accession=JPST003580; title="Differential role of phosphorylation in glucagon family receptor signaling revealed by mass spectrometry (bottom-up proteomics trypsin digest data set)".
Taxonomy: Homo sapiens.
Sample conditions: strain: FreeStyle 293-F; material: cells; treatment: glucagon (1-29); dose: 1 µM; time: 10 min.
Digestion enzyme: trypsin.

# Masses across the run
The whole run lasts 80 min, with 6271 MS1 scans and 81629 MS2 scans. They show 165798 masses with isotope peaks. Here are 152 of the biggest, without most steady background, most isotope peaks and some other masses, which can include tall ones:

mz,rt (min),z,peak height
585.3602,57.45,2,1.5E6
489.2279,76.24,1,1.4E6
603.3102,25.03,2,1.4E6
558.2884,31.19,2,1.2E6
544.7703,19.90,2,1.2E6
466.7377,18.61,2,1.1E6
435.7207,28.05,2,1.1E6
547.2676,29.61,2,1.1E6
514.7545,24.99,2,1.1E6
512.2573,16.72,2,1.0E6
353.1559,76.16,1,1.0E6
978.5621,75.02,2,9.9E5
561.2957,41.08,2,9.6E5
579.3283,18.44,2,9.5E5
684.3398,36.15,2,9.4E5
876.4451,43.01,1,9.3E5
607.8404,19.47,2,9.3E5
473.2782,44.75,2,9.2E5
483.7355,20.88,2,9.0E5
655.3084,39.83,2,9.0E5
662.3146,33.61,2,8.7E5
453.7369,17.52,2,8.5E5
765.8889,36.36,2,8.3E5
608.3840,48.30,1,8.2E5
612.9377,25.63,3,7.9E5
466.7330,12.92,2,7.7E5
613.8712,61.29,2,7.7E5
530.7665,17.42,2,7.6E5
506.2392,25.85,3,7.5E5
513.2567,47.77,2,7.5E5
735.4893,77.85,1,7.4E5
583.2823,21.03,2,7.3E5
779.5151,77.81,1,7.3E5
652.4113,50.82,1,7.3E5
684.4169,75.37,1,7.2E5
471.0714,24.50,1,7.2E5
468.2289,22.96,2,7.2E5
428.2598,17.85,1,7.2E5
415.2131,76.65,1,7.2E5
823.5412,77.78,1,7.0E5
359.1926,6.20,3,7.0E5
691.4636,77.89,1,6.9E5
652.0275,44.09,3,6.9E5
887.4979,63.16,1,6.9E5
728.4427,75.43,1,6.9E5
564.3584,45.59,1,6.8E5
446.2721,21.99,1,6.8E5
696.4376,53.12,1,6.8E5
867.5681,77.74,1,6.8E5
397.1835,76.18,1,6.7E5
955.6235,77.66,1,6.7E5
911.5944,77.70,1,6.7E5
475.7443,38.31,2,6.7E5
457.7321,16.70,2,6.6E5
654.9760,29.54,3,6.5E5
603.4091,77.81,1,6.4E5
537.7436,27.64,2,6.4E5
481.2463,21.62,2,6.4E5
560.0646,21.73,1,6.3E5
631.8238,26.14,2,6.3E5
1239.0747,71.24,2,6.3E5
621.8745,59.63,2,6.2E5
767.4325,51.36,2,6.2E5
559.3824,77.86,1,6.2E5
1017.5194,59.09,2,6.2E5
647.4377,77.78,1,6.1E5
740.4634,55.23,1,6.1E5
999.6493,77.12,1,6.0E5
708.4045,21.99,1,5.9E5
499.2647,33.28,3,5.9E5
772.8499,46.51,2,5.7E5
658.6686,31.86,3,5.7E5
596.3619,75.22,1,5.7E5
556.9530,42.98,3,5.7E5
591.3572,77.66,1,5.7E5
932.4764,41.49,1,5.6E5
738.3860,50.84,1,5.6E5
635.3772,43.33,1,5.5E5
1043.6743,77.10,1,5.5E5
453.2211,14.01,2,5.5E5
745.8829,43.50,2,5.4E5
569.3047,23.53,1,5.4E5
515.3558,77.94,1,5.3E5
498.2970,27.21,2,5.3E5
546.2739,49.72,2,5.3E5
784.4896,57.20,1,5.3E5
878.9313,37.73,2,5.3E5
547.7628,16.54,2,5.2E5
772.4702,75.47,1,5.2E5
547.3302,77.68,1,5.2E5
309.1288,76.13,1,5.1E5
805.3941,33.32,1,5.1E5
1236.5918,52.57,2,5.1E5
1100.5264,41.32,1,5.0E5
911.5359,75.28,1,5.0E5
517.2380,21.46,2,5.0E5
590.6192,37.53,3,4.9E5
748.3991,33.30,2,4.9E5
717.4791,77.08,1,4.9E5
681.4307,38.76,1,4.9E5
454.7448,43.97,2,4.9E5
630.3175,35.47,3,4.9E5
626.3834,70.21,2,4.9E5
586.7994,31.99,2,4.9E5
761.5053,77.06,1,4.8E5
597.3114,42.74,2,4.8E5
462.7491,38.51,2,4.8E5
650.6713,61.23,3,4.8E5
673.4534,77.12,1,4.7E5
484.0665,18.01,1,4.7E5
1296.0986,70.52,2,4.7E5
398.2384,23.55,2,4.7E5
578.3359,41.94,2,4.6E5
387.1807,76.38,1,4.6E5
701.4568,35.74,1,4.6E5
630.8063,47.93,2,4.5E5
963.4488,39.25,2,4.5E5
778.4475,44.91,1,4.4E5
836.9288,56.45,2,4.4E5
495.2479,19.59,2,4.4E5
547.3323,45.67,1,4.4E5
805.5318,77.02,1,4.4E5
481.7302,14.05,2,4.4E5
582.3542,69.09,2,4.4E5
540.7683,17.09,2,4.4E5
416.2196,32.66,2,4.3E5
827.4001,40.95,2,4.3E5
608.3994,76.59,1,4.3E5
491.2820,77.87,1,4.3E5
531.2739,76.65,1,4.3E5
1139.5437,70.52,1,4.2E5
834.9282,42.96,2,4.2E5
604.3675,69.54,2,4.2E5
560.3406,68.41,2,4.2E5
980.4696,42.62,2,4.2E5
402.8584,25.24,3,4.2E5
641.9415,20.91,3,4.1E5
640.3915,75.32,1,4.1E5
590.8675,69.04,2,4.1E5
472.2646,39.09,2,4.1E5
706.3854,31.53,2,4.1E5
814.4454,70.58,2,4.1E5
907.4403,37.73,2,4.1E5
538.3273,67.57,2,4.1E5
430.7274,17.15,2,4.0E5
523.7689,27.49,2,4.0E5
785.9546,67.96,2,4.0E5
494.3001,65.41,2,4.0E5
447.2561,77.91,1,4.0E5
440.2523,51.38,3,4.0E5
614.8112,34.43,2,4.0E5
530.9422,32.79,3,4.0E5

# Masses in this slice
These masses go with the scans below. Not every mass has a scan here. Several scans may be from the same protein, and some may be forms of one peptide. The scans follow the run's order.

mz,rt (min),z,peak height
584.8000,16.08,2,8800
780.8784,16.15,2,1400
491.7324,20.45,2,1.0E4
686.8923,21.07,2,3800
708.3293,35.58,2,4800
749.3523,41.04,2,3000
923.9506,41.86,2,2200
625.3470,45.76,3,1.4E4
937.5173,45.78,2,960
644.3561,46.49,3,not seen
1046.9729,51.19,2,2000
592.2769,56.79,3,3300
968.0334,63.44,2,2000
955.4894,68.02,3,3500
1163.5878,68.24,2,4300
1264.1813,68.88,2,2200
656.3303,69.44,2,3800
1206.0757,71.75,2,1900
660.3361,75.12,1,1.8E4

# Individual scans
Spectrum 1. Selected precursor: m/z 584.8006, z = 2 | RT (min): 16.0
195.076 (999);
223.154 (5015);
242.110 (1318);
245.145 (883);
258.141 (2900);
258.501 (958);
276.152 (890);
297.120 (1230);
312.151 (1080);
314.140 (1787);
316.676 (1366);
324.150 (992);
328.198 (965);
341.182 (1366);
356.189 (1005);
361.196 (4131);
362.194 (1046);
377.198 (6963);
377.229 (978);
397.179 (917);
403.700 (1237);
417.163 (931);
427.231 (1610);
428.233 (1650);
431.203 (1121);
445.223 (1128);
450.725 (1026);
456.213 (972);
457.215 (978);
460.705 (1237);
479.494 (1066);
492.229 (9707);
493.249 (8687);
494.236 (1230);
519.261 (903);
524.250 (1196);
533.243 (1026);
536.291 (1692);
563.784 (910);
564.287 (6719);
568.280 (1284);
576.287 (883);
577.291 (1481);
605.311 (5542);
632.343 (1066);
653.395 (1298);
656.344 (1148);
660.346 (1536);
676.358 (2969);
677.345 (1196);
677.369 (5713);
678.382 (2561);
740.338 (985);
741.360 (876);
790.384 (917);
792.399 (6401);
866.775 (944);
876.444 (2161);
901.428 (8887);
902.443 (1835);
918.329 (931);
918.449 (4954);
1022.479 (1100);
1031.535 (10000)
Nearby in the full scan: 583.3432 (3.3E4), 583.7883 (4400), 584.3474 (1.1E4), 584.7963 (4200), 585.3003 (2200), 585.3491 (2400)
Best candidate: HIQNAIDTEK
ID confidence: 99%
Matched peaks:
276.152,y2+
377.198,y3+
492.229,y4+
605.311,y5+
676.358,y6+
790.384,y7+
918.449,y8+
1031.535,y9+
493.249,b4+
564.287,b5+
677.369,b6+
792.399,b7+
1022.479,b9+
258.141,y2-H2O+
901.428,y8-NH3+
450.725,y8-H2O++
361.196,b3-H2O+
660.346,b6-NH3+
223.154,a2+
536.291,a5+
576.287,precursor-NH3++
356.189,internal-IQN
427.231,internal-IQNA

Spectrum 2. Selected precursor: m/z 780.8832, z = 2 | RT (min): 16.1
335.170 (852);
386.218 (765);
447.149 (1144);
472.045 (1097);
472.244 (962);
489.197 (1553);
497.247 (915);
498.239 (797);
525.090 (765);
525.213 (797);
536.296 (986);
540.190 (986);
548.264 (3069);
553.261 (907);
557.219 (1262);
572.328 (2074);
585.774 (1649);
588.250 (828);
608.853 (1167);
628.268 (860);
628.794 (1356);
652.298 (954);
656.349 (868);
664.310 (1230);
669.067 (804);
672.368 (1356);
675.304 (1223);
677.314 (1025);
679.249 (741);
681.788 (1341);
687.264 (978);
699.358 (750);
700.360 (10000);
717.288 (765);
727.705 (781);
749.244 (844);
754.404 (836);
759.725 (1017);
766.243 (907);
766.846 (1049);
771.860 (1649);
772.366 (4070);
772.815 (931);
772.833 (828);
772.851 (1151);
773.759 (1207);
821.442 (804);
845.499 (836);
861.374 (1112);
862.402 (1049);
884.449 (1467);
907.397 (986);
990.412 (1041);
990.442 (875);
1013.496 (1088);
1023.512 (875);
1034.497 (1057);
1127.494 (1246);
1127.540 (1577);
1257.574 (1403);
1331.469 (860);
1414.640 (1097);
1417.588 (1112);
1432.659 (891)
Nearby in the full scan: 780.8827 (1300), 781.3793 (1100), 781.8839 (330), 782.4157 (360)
Best candidate: RVESVEPSENEASK
ID confidence: 99%
Matched peaks:
548.264,y5+
677.314,y6+
990.442,y9+
472.244,b4+
700.360,b6+
884.449,b8+
1013.496,b9+
1127.540,b10+
628.794,b11++
664.310,b12++
1414.640,b13+
498.239,b9-H2O++
672.368,a6+
771.860,precursor-H2O++
772.366,precursor-NH3++
557.219,internal-PSENE

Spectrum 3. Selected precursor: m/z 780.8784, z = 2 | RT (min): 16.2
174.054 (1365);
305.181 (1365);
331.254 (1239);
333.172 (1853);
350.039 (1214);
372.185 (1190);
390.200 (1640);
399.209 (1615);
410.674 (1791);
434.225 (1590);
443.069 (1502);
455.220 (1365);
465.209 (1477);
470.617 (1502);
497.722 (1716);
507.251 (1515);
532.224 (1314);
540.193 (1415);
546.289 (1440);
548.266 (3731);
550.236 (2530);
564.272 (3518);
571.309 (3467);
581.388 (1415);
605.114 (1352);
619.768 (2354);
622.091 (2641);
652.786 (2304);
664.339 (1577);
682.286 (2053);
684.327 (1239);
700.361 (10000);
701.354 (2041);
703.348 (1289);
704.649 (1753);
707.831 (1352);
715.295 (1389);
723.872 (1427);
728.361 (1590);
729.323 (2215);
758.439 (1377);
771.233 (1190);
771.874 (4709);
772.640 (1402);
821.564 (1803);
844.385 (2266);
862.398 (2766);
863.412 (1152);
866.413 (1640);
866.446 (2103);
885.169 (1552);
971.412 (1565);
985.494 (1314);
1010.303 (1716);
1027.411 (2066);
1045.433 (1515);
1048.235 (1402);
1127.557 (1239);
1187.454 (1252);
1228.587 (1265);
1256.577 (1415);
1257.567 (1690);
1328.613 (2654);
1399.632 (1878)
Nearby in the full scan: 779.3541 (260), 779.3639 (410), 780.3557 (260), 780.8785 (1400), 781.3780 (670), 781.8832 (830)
Best candidate: RVESVEPSENEASK
ID confidence: 98%
Matched peaks:
305.181,y3+
434.225,y4+
548.266,y5+
571.309,b5+
700.361,b6+
399.209,b7++
507.251,b9++
564.272,b10++
1256.577,b11+
707.831,b13++
844.385,y8-NH3+
455.220,b4-NH3+
390.200,b7-H2O++
866.446,b8-H2O+
1228.587,a11+
771.874,precursor-H2O++

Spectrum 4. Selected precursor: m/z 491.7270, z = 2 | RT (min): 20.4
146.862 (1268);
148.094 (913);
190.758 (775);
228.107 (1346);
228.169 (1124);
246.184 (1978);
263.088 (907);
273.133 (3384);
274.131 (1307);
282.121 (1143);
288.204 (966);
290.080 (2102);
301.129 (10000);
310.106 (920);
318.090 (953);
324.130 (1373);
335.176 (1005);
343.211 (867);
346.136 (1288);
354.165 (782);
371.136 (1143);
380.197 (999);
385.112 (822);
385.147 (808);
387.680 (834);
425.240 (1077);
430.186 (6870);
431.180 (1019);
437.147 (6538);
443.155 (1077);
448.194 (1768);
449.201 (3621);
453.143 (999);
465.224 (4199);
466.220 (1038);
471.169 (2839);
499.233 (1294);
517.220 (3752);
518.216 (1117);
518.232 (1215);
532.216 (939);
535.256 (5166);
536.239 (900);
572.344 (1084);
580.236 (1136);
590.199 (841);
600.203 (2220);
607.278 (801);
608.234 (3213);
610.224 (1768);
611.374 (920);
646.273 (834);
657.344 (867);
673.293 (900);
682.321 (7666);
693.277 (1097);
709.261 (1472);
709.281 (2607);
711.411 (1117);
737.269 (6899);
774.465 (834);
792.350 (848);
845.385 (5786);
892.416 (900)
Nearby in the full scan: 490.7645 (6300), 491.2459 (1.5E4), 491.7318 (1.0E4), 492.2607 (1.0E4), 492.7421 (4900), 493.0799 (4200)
Best candidate: HYFC[+57.0215]EVK
ID confidence: 95%
Matched peaks:
246.184,y2+
535.256,y4+
682.321,y5+
845.385,y6+
301.129,b2+
448.194,b3+
608.234,b4+
737.269,b5+
228.169,y2-H2O+
518.232,y4-NH3+
430.186,b3-H2O+
273.133,a2+
580.236,a4+
290.080,internal-C[+57.0215]E
437.147,internal-FC[+57.0215]E
471.169,internal-YFC[+57.0215]

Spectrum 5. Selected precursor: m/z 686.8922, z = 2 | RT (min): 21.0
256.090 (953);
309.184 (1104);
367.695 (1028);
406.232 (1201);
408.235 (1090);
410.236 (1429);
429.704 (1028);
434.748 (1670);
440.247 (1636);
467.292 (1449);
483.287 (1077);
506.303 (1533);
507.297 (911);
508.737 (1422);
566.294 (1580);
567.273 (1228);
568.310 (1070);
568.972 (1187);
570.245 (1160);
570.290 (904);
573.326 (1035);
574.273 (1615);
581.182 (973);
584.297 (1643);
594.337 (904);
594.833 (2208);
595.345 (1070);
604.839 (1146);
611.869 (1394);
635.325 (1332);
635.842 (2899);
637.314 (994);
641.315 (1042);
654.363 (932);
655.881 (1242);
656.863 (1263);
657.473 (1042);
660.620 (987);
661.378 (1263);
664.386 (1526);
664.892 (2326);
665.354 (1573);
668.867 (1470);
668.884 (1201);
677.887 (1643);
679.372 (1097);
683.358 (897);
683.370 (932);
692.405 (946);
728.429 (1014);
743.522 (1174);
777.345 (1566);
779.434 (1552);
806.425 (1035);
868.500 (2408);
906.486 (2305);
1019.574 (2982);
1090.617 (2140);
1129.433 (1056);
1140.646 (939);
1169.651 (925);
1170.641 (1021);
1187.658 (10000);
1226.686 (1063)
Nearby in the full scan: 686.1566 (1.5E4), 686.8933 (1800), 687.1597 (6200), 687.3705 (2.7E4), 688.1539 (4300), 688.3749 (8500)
Best candidate: [+57.0215]-KPALQSSVVATSK
ID confidence: 85%
Competing matches: K[+57.0215]PALQSSVVATSK, 5%
The fragments leave the site open.
Matched peaks for the leading candidate:
406.232,y4+
906.486,y9+
1019.574,y10+
1090.617,y11+
1187.658,y12+
594.337,y12++
467.292,b4+
595.345,b5+
868.500,b8+
434.748,b8++
1226.686,b12+
1169.651,y12-H2O+
1170.641,y12-NH3+
664.386,b6-H2O+
665.354,b6-NH3+
604.839,b12-H2O++
677.887,precursor-H2O++

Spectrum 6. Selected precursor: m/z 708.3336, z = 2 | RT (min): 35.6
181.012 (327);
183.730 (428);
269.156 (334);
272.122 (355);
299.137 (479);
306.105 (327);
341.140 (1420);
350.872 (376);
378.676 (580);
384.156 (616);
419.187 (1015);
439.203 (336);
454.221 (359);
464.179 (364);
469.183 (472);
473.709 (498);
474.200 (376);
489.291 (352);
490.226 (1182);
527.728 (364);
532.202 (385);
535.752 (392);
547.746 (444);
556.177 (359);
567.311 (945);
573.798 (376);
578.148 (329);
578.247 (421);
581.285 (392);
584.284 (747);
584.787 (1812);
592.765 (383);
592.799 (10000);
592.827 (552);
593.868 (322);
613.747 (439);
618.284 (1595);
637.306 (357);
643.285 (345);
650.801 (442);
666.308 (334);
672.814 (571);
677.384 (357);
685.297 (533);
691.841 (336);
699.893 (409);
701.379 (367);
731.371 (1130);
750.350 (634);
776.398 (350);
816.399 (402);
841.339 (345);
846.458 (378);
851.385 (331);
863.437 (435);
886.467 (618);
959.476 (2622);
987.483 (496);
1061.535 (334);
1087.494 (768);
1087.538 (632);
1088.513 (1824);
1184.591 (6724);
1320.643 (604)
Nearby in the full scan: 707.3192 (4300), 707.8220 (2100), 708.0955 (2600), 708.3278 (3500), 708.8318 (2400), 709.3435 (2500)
Best candidate: AC[+57.0215]PQDLIQAEDR
ID confidence: 99%
Matched peaks:
419.187,y3+
490.226,y4+
618.284,y5+
731.371,y6+
959.476,y8+
1087.538,y9+
1184.591,y10+
592.799,y10++
672.814,y11++
685.297,b6+
584.284,y10-NH3++
567.311,internal-PQDLI

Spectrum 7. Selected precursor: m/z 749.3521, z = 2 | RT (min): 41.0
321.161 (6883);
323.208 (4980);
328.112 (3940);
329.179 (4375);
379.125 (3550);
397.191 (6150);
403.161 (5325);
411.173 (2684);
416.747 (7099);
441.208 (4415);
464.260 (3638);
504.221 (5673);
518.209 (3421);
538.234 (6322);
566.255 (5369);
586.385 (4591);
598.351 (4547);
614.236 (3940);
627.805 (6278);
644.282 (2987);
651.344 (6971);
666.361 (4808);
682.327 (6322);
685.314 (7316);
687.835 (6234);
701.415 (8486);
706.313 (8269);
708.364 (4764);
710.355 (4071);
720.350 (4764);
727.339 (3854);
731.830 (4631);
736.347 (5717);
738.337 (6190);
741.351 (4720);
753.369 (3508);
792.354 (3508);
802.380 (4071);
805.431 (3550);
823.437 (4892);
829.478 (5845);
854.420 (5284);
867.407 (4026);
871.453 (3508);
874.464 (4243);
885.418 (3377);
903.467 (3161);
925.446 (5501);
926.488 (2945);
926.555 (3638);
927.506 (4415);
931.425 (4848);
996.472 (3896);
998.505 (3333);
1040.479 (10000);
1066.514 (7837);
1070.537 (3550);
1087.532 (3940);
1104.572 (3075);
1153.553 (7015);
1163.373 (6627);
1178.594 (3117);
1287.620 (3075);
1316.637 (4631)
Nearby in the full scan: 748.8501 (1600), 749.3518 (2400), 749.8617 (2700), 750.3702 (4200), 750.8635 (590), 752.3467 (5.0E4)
Best candidate: NETLDATHLAEFH
ID confidence: 99%
Matched peaks:
753.369,y6+
854.420,y7+
925.446,y8+
1040.479,y9+
1153.553,y10+
627.805,y11++
644.282,b6+
1066.514,b10+
328.112,b3-NH3+
727.339,b7-H2O+

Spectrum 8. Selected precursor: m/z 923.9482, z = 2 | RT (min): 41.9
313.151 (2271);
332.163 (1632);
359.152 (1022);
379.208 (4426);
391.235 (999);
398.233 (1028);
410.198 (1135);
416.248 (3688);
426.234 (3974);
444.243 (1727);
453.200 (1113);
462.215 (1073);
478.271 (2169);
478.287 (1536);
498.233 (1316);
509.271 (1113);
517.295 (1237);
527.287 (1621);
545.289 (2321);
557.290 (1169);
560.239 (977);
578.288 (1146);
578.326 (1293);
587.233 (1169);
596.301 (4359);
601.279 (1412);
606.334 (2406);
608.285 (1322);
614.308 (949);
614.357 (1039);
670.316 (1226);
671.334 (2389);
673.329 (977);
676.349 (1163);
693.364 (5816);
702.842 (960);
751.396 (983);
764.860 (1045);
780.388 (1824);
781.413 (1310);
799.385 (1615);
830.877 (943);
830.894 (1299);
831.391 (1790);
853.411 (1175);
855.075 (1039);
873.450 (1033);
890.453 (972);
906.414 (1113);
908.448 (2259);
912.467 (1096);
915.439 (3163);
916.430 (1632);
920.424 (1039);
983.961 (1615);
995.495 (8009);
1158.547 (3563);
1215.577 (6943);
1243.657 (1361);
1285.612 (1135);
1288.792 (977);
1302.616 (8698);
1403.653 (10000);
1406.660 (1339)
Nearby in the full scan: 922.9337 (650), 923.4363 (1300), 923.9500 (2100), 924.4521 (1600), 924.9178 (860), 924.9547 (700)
Best candidate: SVGSITSGYSQSSQVFGR
ID confidence: 99%
Matched peaks:
379.208,y3+
478.271,y4+
606.334,y5+
693.364,y6+
780.388,y7+
908.448,y8+
995.495,y9+
1158.547,y10+
1215.577,y11+
608.285,y11++
1302.616,y12+
1403.653,y13+
830.894,y16++
444.243,b5+
545.289,b6+
676.349,y6-NH3+
890.453,y8-H2O+
313.151,b4-H2O+
426.234,b5-H2O+
527.287,b6-H2O+
614.308,b7-H2O+
671.334,b8-H2O+
416.248,a5+
517.295,a6+
915.439,precursor-NH3++
831.391,y16++ M+1

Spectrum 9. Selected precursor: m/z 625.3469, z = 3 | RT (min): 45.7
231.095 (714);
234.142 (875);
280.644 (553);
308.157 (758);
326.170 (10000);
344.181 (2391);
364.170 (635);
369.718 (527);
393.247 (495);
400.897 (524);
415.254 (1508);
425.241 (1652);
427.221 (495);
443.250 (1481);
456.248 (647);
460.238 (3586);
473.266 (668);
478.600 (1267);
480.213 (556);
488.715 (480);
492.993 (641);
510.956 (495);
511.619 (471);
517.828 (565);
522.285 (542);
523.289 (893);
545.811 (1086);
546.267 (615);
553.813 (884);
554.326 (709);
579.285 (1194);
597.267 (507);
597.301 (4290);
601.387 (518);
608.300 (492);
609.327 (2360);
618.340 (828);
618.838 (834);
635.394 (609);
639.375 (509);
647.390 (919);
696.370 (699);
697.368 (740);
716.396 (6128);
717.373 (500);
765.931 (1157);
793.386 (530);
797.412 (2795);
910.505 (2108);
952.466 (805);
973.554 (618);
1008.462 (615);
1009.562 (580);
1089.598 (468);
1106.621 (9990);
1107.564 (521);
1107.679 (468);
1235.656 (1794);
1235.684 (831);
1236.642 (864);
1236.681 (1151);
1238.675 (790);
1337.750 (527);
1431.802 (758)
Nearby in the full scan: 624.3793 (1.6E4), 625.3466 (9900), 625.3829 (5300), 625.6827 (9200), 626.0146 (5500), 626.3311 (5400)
Best candidate: LTEVPVEPVLTVHPESK
ID confidence: 99%
Matched peaks:
234.142,y2+
460.238,y4+
597.301,y5+
696.370,y6+
797.412,y7+
910.505,y8+
1009.562,y9+
1106.621,y10+
553.813,y10++
1235.656,y11+
618.340,y11++
1431.802,y13+
716.396,y13++
765.931,y14++
510.956,y14+++
344.181,b3+
443.250,b4+
639.375,b6+
579.285,y5-H2O+
1089.598,y10-NH3+
609.327,y11-H2O++
326.170,b3-H2O+
425.241,b4-H2O+
522.285,b5-H2O+
415.254,a4+
427.221,internal-TEVP
647.390,internal-PVLTVH
618.838,y11++ M+1

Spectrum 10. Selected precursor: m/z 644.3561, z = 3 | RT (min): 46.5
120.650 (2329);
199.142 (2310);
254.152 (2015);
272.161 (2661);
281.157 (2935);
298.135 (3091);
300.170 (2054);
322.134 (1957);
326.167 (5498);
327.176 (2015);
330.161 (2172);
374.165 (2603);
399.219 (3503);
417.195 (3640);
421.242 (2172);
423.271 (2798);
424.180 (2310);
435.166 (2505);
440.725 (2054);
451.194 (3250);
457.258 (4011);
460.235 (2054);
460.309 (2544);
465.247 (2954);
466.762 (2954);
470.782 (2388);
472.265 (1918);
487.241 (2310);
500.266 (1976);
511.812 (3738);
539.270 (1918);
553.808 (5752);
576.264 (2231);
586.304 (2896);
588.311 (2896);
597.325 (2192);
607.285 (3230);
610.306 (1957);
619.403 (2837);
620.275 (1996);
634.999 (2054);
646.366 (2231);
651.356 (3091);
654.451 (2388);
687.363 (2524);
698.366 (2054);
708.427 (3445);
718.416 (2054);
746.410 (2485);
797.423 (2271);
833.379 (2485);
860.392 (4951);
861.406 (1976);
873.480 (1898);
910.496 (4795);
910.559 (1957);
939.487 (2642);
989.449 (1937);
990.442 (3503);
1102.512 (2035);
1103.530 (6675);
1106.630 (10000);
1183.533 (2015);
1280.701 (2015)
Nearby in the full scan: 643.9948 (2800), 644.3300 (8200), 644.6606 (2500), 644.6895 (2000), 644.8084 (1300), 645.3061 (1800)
Best candidate: [+57.0215]-LTEVPVEPVLTVHPESK
ID confidence: 40%
Matched peaks:
460.235,y4+
797.423,y7+
399.219,y7++
910.496,y8+
1106.630,y10+
553.808,y10++
272.161,b2+
500.266,b4+
597.325,b5+
254.152,b2-H2O+
451.194,internal-HPES

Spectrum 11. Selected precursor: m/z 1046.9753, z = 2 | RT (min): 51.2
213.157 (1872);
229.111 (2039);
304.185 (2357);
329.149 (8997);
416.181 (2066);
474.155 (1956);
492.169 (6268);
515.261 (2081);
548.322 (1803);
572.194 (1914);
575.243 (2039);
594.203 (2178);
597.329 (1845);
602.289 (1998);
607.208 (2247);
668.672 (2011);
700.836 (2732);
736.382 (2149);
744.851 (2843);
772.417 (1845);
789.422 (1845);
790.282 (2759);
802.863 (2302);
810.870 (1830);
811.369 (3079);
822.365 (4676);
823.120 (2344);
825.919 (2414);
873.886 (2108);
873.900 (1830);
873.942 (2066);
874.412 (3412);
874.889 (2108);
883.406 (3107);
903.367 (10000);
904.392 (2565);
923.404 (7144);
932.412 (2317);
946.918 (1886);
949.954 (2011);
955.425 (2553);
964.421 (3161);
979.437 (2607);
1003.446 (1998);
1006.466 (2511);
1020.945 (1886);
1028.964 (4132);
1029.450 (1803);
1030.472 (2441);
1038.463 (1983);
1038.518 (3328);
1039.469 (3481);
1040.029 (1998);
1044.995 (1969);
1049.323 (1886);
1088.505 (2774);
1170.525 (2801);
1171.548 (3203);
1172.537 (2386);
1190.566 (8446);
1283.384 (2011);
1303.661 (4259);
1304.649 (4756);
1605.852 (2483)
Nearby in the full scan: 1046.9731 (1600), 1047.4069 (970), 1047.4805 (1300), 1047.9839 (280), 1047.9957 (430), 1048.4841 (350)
Best candidate: AEDNYKTTPAVLDSDGSYF
ID confidence: 99%
Matched peaks:
329.149,y2+
416.181,y3+
790.282,y7+
903.367,y8+
1170.525,y11+
946.918,y17++
822.365,b7+
923.404,b8+
1190.566,b11+
1303.661,b12+
810.870,b15++
964.421,b18++
1003.446,b9-NH3+
1172.537,b11-H2O+
700.836,b13-H2O++
744.851,b14-NH3++
873.900,b17-H2O++
955.425,b18-H2O++
1038.463,precursor-NH3++
811.369,b15++ M+1

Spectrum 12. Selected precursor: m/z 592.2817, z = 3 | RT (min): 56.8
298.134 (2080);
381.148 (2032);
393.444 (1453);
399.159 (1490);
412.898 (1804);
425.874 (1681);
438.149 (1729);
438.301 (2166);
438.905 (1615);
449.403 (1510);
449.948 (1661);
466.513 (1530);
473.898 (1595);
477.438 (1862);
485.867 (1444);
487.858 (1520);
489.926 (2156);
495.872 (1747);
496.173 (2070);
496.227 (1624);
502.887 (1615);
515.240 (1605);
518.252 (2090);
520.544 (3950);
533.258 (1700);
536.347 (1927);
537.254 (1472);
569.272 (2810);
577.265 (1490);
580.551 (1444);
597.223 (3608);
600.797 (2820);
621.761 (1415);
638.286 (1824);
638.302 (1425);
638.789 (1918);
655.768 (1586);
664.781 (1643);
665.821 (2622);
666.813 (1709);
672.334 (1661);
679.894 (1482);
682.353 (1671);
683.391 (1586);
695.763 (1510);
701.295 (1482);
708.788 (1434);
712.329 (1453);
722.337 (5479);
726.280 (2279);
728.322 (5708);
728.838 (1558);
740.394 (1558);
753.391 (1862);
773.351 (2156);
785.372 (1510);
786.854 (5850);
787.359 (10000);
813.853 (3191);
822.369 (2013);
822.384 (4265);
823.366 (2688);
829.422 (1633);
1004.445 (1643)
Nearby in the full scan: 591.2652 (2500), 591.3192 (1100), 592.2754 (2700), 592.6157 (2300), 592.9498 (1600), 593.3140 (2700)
Best candidate: DQHDTFFLRDPAEAL
ID confidence: 99%
Matched peaks:
381.148,b3+
496.173,b4+
597.223,b5+
1004.445,b8+
638.286,b10++
722.337,b12++
786.854,b13++
822.369,b14++
753.391,y7-H2O+
726.280,b6-H2O+
813.853,b14-NH3++
638.789,b10++ M+1
787.359,b13++ M+1

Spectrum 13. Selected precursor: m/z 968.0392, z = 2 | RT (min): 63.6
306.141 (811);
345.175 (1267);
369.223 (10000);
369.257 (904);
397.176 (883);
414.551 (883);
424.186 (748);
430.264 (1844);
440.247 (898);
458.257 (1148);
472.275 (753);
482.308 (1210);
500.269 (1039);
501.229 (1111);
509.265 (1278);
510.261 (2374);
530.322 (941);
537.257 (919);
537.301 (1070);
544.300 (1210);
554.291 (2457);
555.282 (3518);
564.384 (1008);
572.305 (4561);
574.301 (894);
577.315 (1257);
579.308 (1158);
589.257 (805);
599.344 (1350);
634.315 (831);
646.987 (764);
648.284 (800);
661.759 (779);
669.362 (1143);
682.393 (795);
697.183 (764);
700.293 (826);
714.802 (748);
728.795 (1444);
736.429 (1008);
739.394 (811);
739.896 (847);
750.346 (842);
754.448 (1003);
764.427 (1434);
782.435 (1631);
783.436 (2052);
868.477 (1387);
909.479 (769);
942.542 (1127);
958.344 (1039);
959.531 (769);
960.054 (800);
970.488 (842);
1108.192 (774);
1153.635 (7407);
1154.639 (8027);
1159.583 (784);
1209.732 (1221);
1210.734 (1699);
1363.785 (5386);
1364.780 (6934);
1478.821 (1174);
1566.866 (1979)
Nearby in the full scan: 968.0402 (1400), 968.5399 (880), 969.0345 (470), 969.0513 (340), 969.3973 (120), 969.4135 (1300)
Best candidate: SISGLNPLPNPSYLLPPR
ID confidence: 90%
Matched peaks:
369.223,y3+
482.308,y4+
942.542,y8+
1153.635,y10+
577.315,y10++
1363.785,y12+
682.393,y12++
345.175,b4+
458.257,b5+
572.305,b6+
669.362,b7+
782.435,b8+
1566.866,b15+
440.247,b5-H2O+
554.291,b6-H2O+
555.282,b6-NH3+
764.427,b8-H2O+
430.264,a5+
754.448,a8+
959.531,precursor-NH3++
1154.639,y10+ M+1
1364.780,y12+ M+1

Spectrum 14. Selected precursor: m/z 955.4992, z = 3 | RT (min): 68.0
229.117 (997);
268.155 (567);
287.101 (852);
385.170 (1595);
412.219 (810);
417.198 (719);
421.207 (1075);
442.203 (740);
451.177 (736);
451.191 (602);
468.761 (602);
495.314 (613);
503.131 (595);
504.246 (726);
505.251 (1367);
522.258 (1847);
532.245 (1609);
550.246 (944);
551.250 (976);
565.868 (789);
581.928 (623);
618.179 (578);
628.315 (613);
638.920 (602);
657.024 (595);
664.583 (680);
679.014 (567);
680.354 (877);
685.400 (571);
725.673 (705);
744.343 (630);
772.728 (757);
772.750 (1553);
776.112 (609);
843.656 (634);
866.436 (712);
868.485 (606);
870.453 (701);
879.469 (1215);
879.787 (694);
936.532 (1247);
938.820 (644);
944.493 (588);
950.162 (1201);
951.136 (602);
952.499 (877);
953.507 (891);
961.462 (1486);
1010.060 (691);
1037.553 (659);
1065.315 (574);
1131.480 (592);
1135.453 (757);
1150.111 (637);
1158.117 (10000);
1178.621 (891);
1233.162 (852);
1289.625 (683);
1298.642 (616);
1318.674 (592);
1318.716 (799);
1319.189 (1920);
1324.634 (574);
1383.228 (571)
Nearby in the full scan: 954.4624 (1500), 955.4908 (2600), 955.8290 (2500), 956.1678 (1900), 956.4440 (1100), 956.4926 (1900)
Best candidate: VESSFPSNLGAGLRPPGFDPYLQFLR
ID confidence: 60%
Matched peaks:
936.532,y7+
468.761,y7++
628.315,y10++
952.499,y17++
1158.117,y21++
1318.674,y24++
1383.228,y25++
229.117,b2+
550.246,b5+
961.462,b9+
879.469,y15-H2O++
385.170,b4-H2O+
532.245,b5-H2O+
412.219,internal-PSNL
451.177,internal-ESSF

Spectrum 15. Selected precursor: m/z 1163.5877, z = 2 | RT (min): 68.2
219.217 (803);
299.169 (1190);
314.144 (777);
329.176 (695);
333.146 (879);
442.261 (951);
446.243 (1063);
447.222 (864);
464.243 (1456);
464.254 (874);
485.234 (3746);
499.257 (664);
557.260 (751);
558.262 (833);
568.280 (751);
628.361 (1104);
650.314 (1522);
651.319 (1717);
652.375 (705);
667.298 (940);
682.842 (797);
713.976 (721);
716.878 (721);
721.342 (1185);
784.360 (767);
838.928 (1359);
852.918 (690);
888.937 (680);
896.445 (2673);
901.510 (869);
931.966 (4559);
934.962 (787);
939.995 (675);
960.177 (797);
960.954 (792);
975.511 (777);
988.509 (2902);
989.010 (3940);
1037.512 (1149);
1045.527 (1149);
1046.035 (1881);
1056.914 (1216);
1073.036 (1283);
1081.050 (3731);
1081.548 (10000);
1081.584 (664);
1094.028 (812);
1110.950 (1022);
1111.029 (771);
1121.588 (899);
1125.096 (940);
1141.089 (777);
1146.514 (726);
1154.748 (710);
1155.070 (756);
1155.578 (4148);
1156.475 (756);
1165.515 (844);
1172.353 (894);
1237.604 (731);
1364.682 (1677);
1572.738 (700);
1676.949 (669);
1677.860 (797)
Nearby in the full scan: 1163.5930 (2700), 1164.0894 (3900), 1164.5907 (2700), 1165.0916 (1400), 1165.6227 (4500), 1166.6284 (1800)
Best candidate: SGLAIVSQHDLDQLQADAINAF
ID confidence: 99%
Matched peaks:
464.254,y4+
650.314,y6+
721.342,y7+
329.176,b4+
442.261,b5+
628.361,b7+
1121.588,b11+
1364.682,b13+
682.842,b13++
838.928,b16++
896.445,b17++
931.966,b18++
988.509,b19++
1045.527,b20++
1081.050,b21++
447.222,y4-NH3+
1155.070,precursor-NH3++
299.169,internal-AIN
485.234,internal-DQLQ
989.010,b19++ M+1
1046.035,b20++ M+1

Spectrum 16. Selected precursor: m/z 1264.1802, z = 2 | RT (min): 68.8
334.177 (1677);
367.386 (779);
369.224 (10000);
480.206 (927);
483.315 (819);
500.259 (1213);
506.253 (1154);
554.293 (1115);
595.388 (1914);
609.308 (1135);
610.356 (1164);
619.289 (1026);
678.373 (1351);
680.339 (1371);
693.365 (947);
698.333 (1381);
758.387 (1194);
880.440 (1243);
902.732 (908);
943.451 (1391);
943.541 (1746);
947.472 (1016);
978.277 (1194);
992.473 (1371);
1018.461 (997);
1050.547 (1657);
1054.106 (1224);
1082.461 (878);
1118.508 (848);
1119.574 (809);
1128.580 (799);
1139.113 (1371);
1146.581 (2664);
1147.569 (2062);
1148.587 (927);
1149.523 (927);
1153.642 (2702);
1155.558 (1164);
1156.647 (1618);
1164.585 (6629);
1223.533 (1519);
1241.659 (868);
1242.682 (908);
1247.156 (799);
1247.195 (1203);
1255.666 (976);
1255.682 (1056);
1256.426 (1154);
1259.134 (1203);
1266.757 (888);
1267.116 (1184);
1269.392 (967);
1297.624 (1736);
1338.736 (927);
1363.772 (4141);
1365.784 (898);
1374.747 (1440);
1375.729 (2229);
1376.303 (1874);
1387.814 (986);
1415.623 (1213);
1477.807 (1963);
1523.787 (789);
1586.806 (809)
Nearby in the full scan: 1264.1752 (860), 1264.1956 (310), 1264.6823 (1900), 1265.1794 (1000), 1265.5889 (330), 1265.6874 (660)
Relative to scan 13, this peptide measures about 592.28 Da heavier. The peaks in common include scan 13's y3+, y10+ and y12+. Moved by the same mass: that scan's b5+ to 1050.547 (b11+ here), b6+ to 1164.585 (b12+ here), b8+ to 1374.747 (b14+ here).
Best candidate: FSTSGLSISGLNPLPNPSYLLPPR
ID confidence: 90%
Matched peaks:
369.224,y3+
595.388,y5+
1153.642,y10+
1363.772,y12+
1477.807,y13+
480.206,b5+
680.339,b7+
880.440,b9+
1050.547,b11+
1164.585,b12+
1374.747,b14+
1146.581,b12-H2O+
1147.569,b12-NH3+
1255.666,precursor-NH3++

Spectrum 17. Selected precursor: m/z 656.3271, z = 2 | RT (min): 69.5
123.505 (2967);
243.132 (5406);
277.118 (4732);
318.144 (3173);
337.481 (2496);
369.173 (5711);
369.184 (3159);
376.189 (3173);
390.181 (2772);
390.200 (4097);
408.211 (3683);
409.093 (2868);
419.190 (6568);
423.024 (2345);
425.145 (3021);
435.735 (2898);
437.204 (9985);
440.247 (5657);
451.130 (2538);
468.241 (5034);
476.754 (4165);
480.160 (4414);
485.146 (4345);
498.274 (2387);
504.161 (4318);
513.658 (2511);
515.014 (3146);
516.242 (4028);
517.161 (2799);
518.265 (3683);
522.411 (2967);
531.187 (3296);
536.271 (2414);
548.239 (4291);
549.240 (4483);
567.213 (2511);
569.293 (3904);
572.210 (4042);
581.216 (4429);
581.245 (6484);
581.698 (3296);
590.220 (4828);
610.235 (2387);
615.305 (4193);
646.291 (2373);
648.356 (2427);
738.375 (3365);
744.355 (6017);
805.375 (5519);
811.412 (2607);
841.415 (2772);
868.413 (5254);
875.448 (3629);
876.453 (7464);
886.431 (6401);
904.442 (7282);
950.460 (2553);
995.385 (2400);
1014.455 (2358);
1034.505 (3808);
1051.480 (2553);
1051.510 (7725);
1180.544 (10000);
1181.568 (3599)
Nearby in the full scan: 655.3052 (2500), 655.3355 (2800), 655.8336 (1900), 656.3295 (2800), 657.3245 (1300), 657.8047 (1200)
Best candidate: TSFTPVGDVFEL
ID confidence: 80%
Matched peaks:
408.211,y3+
875.448,y8+
437.204,b4+
805.375,b8+
904.442,b9+
1051.510,b10+
1180.544,b11+
243.132,y2-H2O+
390.200,y3-H2O+
318.144,b3-H2O+
419.190,b4-H2O+
516.242,b5-H2O+
615.305,b6-H2O+
886.431,b9-H2O+
376.189,internal-VFE

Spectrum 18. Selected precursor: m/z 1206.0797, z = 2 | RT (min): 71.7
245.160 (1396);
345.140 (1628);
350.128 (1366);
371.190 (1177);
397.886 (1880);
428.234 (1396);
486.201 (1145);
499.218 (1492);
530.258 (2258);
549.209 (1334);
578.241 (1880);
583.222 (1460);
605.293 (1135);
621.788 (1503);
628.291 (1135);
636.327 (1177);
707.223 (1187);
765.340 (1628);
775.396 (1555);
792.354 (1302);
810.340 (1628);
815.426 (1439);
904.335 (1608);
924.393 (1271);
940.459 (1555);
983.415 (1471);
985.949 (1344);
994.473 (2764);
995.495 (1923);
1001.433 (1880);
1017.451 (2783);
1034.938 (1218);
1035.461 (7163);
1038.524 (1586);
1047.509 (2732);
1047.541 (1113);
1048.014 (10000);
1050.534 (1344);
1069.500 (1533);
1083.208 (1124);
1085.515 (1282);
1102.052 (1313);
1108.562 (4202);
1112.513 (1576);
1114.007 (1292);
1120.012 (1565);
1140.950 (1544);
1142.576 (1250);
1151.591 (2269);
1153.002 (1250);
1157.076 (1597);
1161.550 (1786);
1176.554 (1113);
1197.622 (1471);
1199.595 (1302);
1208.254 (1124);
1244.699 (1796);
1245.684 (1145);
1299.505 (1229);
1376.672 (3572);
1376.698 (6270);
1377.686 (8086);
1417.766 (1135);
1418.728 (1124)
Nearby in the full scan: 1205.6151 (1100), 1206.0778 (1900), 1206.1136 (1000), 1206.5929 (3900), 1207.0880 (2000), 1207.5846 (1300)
Best candidate: DSIDFSQEIPEPLQLDFFDR
ID confidence: 25%
Matched peaks:
940.459,y7+
1376.672,y11+
578.241,b5+
1035.461,b9+
1017.451,b9-H2O+

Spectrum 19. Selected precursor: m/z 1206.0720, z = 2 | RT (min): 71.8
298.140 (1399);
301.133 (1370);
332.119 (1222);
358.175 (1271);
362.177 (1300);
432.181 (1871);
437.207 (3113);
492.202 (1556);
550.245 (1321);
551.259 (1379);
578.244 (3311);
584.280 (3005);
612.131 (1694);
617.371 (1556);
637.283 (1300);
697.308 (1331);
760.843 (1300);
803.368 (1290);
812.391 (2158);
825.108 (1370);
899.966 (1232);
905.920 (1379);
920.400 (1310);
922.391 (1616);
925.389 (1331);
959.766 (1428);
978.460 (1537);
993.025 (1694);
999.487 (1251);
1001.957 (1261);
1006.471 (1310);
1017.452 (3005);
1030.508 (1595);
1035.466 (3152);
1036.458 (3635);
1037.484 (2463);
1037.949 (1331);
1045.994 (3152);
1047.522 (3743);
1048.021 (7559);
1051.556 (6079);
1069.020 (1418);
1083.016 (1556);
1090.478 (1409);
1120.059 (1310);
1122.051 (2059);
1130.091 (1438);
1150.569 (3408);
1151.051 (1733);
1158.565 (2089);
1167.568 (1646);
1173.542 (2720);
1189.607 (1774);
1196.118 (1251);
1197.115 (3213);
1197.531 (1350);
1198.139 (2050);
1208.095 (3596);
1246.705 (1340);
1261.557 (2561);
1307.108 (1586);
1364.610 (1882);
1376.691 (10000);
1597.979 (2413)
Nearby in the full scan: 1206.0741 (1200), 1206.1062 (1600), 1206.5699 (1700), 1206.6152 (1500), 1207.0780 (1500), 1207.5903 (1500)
Best candidate: DSIDFSQEIPEPLQLDFFDR
ID confidence: 80%
Matched peaks:
437.207,y3+
584.280,y4+
812.391,y6+
1150.569,y9+
1376.691,y11+
578.244,b5+
922.391,b8+
1035.466,b9+
1261.557,b11+
298.140,b3-H2O+
1017.452,b9-H2O+

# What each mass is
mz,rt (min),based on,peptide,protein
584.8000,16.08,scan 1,HIQNAIDTEK,ATP5PB
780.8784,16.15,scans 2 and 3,RVESVEPSENEASK,PNN
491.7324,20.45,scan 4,HYFC[+57.0215]EVK,IPO7
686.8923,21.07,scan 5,[+57.0215]-KPALQSSVVATSK (site uncertain),PNN
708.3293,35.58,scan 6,AC[+57.0215]PQDLIQAEDR,NUP205
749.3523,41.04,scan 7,NETLDATHLAEFH,FARSA
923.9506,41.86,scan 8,SVGSITSGYSQSSQVFGR,NEFL
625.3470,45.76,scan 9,LTEVPVEPVLTVHPESK,PNN
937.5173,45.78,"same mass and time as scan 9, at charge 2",LTEVPVEPVLTVHPESK,PNN
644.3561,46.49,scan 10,[+57.0215]-LTEVPVEPVLTVHPESK (only a guess),"PNN, if the peptide is right"
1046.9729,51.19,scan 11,AEDNYKTTPAVLDSDGSYF,-
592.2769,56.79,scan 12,DQHDTFFLRDPAEAL,FARSA
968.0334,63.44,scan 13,SISGLNPLPNPSYLLPPR,INA
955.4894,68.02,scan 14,VESSFPSNLGAGLRPPGFDPYLQFLR (uncertain),"NUP205, if the peptide is right"
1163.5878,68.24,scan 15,SGLAIVSQHDLDQLQADAINAF,NUP205
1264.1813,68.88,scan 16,FSTSGLSISGLNPLPNPSYLLPPR,INA
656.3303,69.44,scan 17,TSFTPVGDVFEL (uncertain),"RPN2, if the peptide is right"
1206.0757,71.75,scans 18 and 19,DSIDFSQEIPEPLQLDFFDR (uncertain),"NUP205, if the peptide is right"
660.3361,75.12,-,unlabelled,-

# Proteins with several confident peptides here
- Scans 2, 3, 5 and 9: 3 peptides of Pinin (PNN, Q9H307). These scans cover residues 109-121, 410-423 and 537-553 of its 717 residues. Scan 10 may belong here too.
- Scans 6 and 15: 2 peptides of Nuclear pore complex protein Nup205 (NUP205, Q92621). These scans cover residues 1296-1307 and 1950-1971 of its 2012 residues. Scans 14, 18 and 19 may belong here too.
- Scans 7 and 12: 2 peptides of Phenylalanine--tRNA ligase alpha subunit (FARSA, Q9Y285). These scans cover residues 272-286 and 359-371 of its 508 residues.
- Scans 13 and 16: 2 peptides of Alpha-internexin (INA, Q16352). These scans cover residues 407-430 of its 499 residues.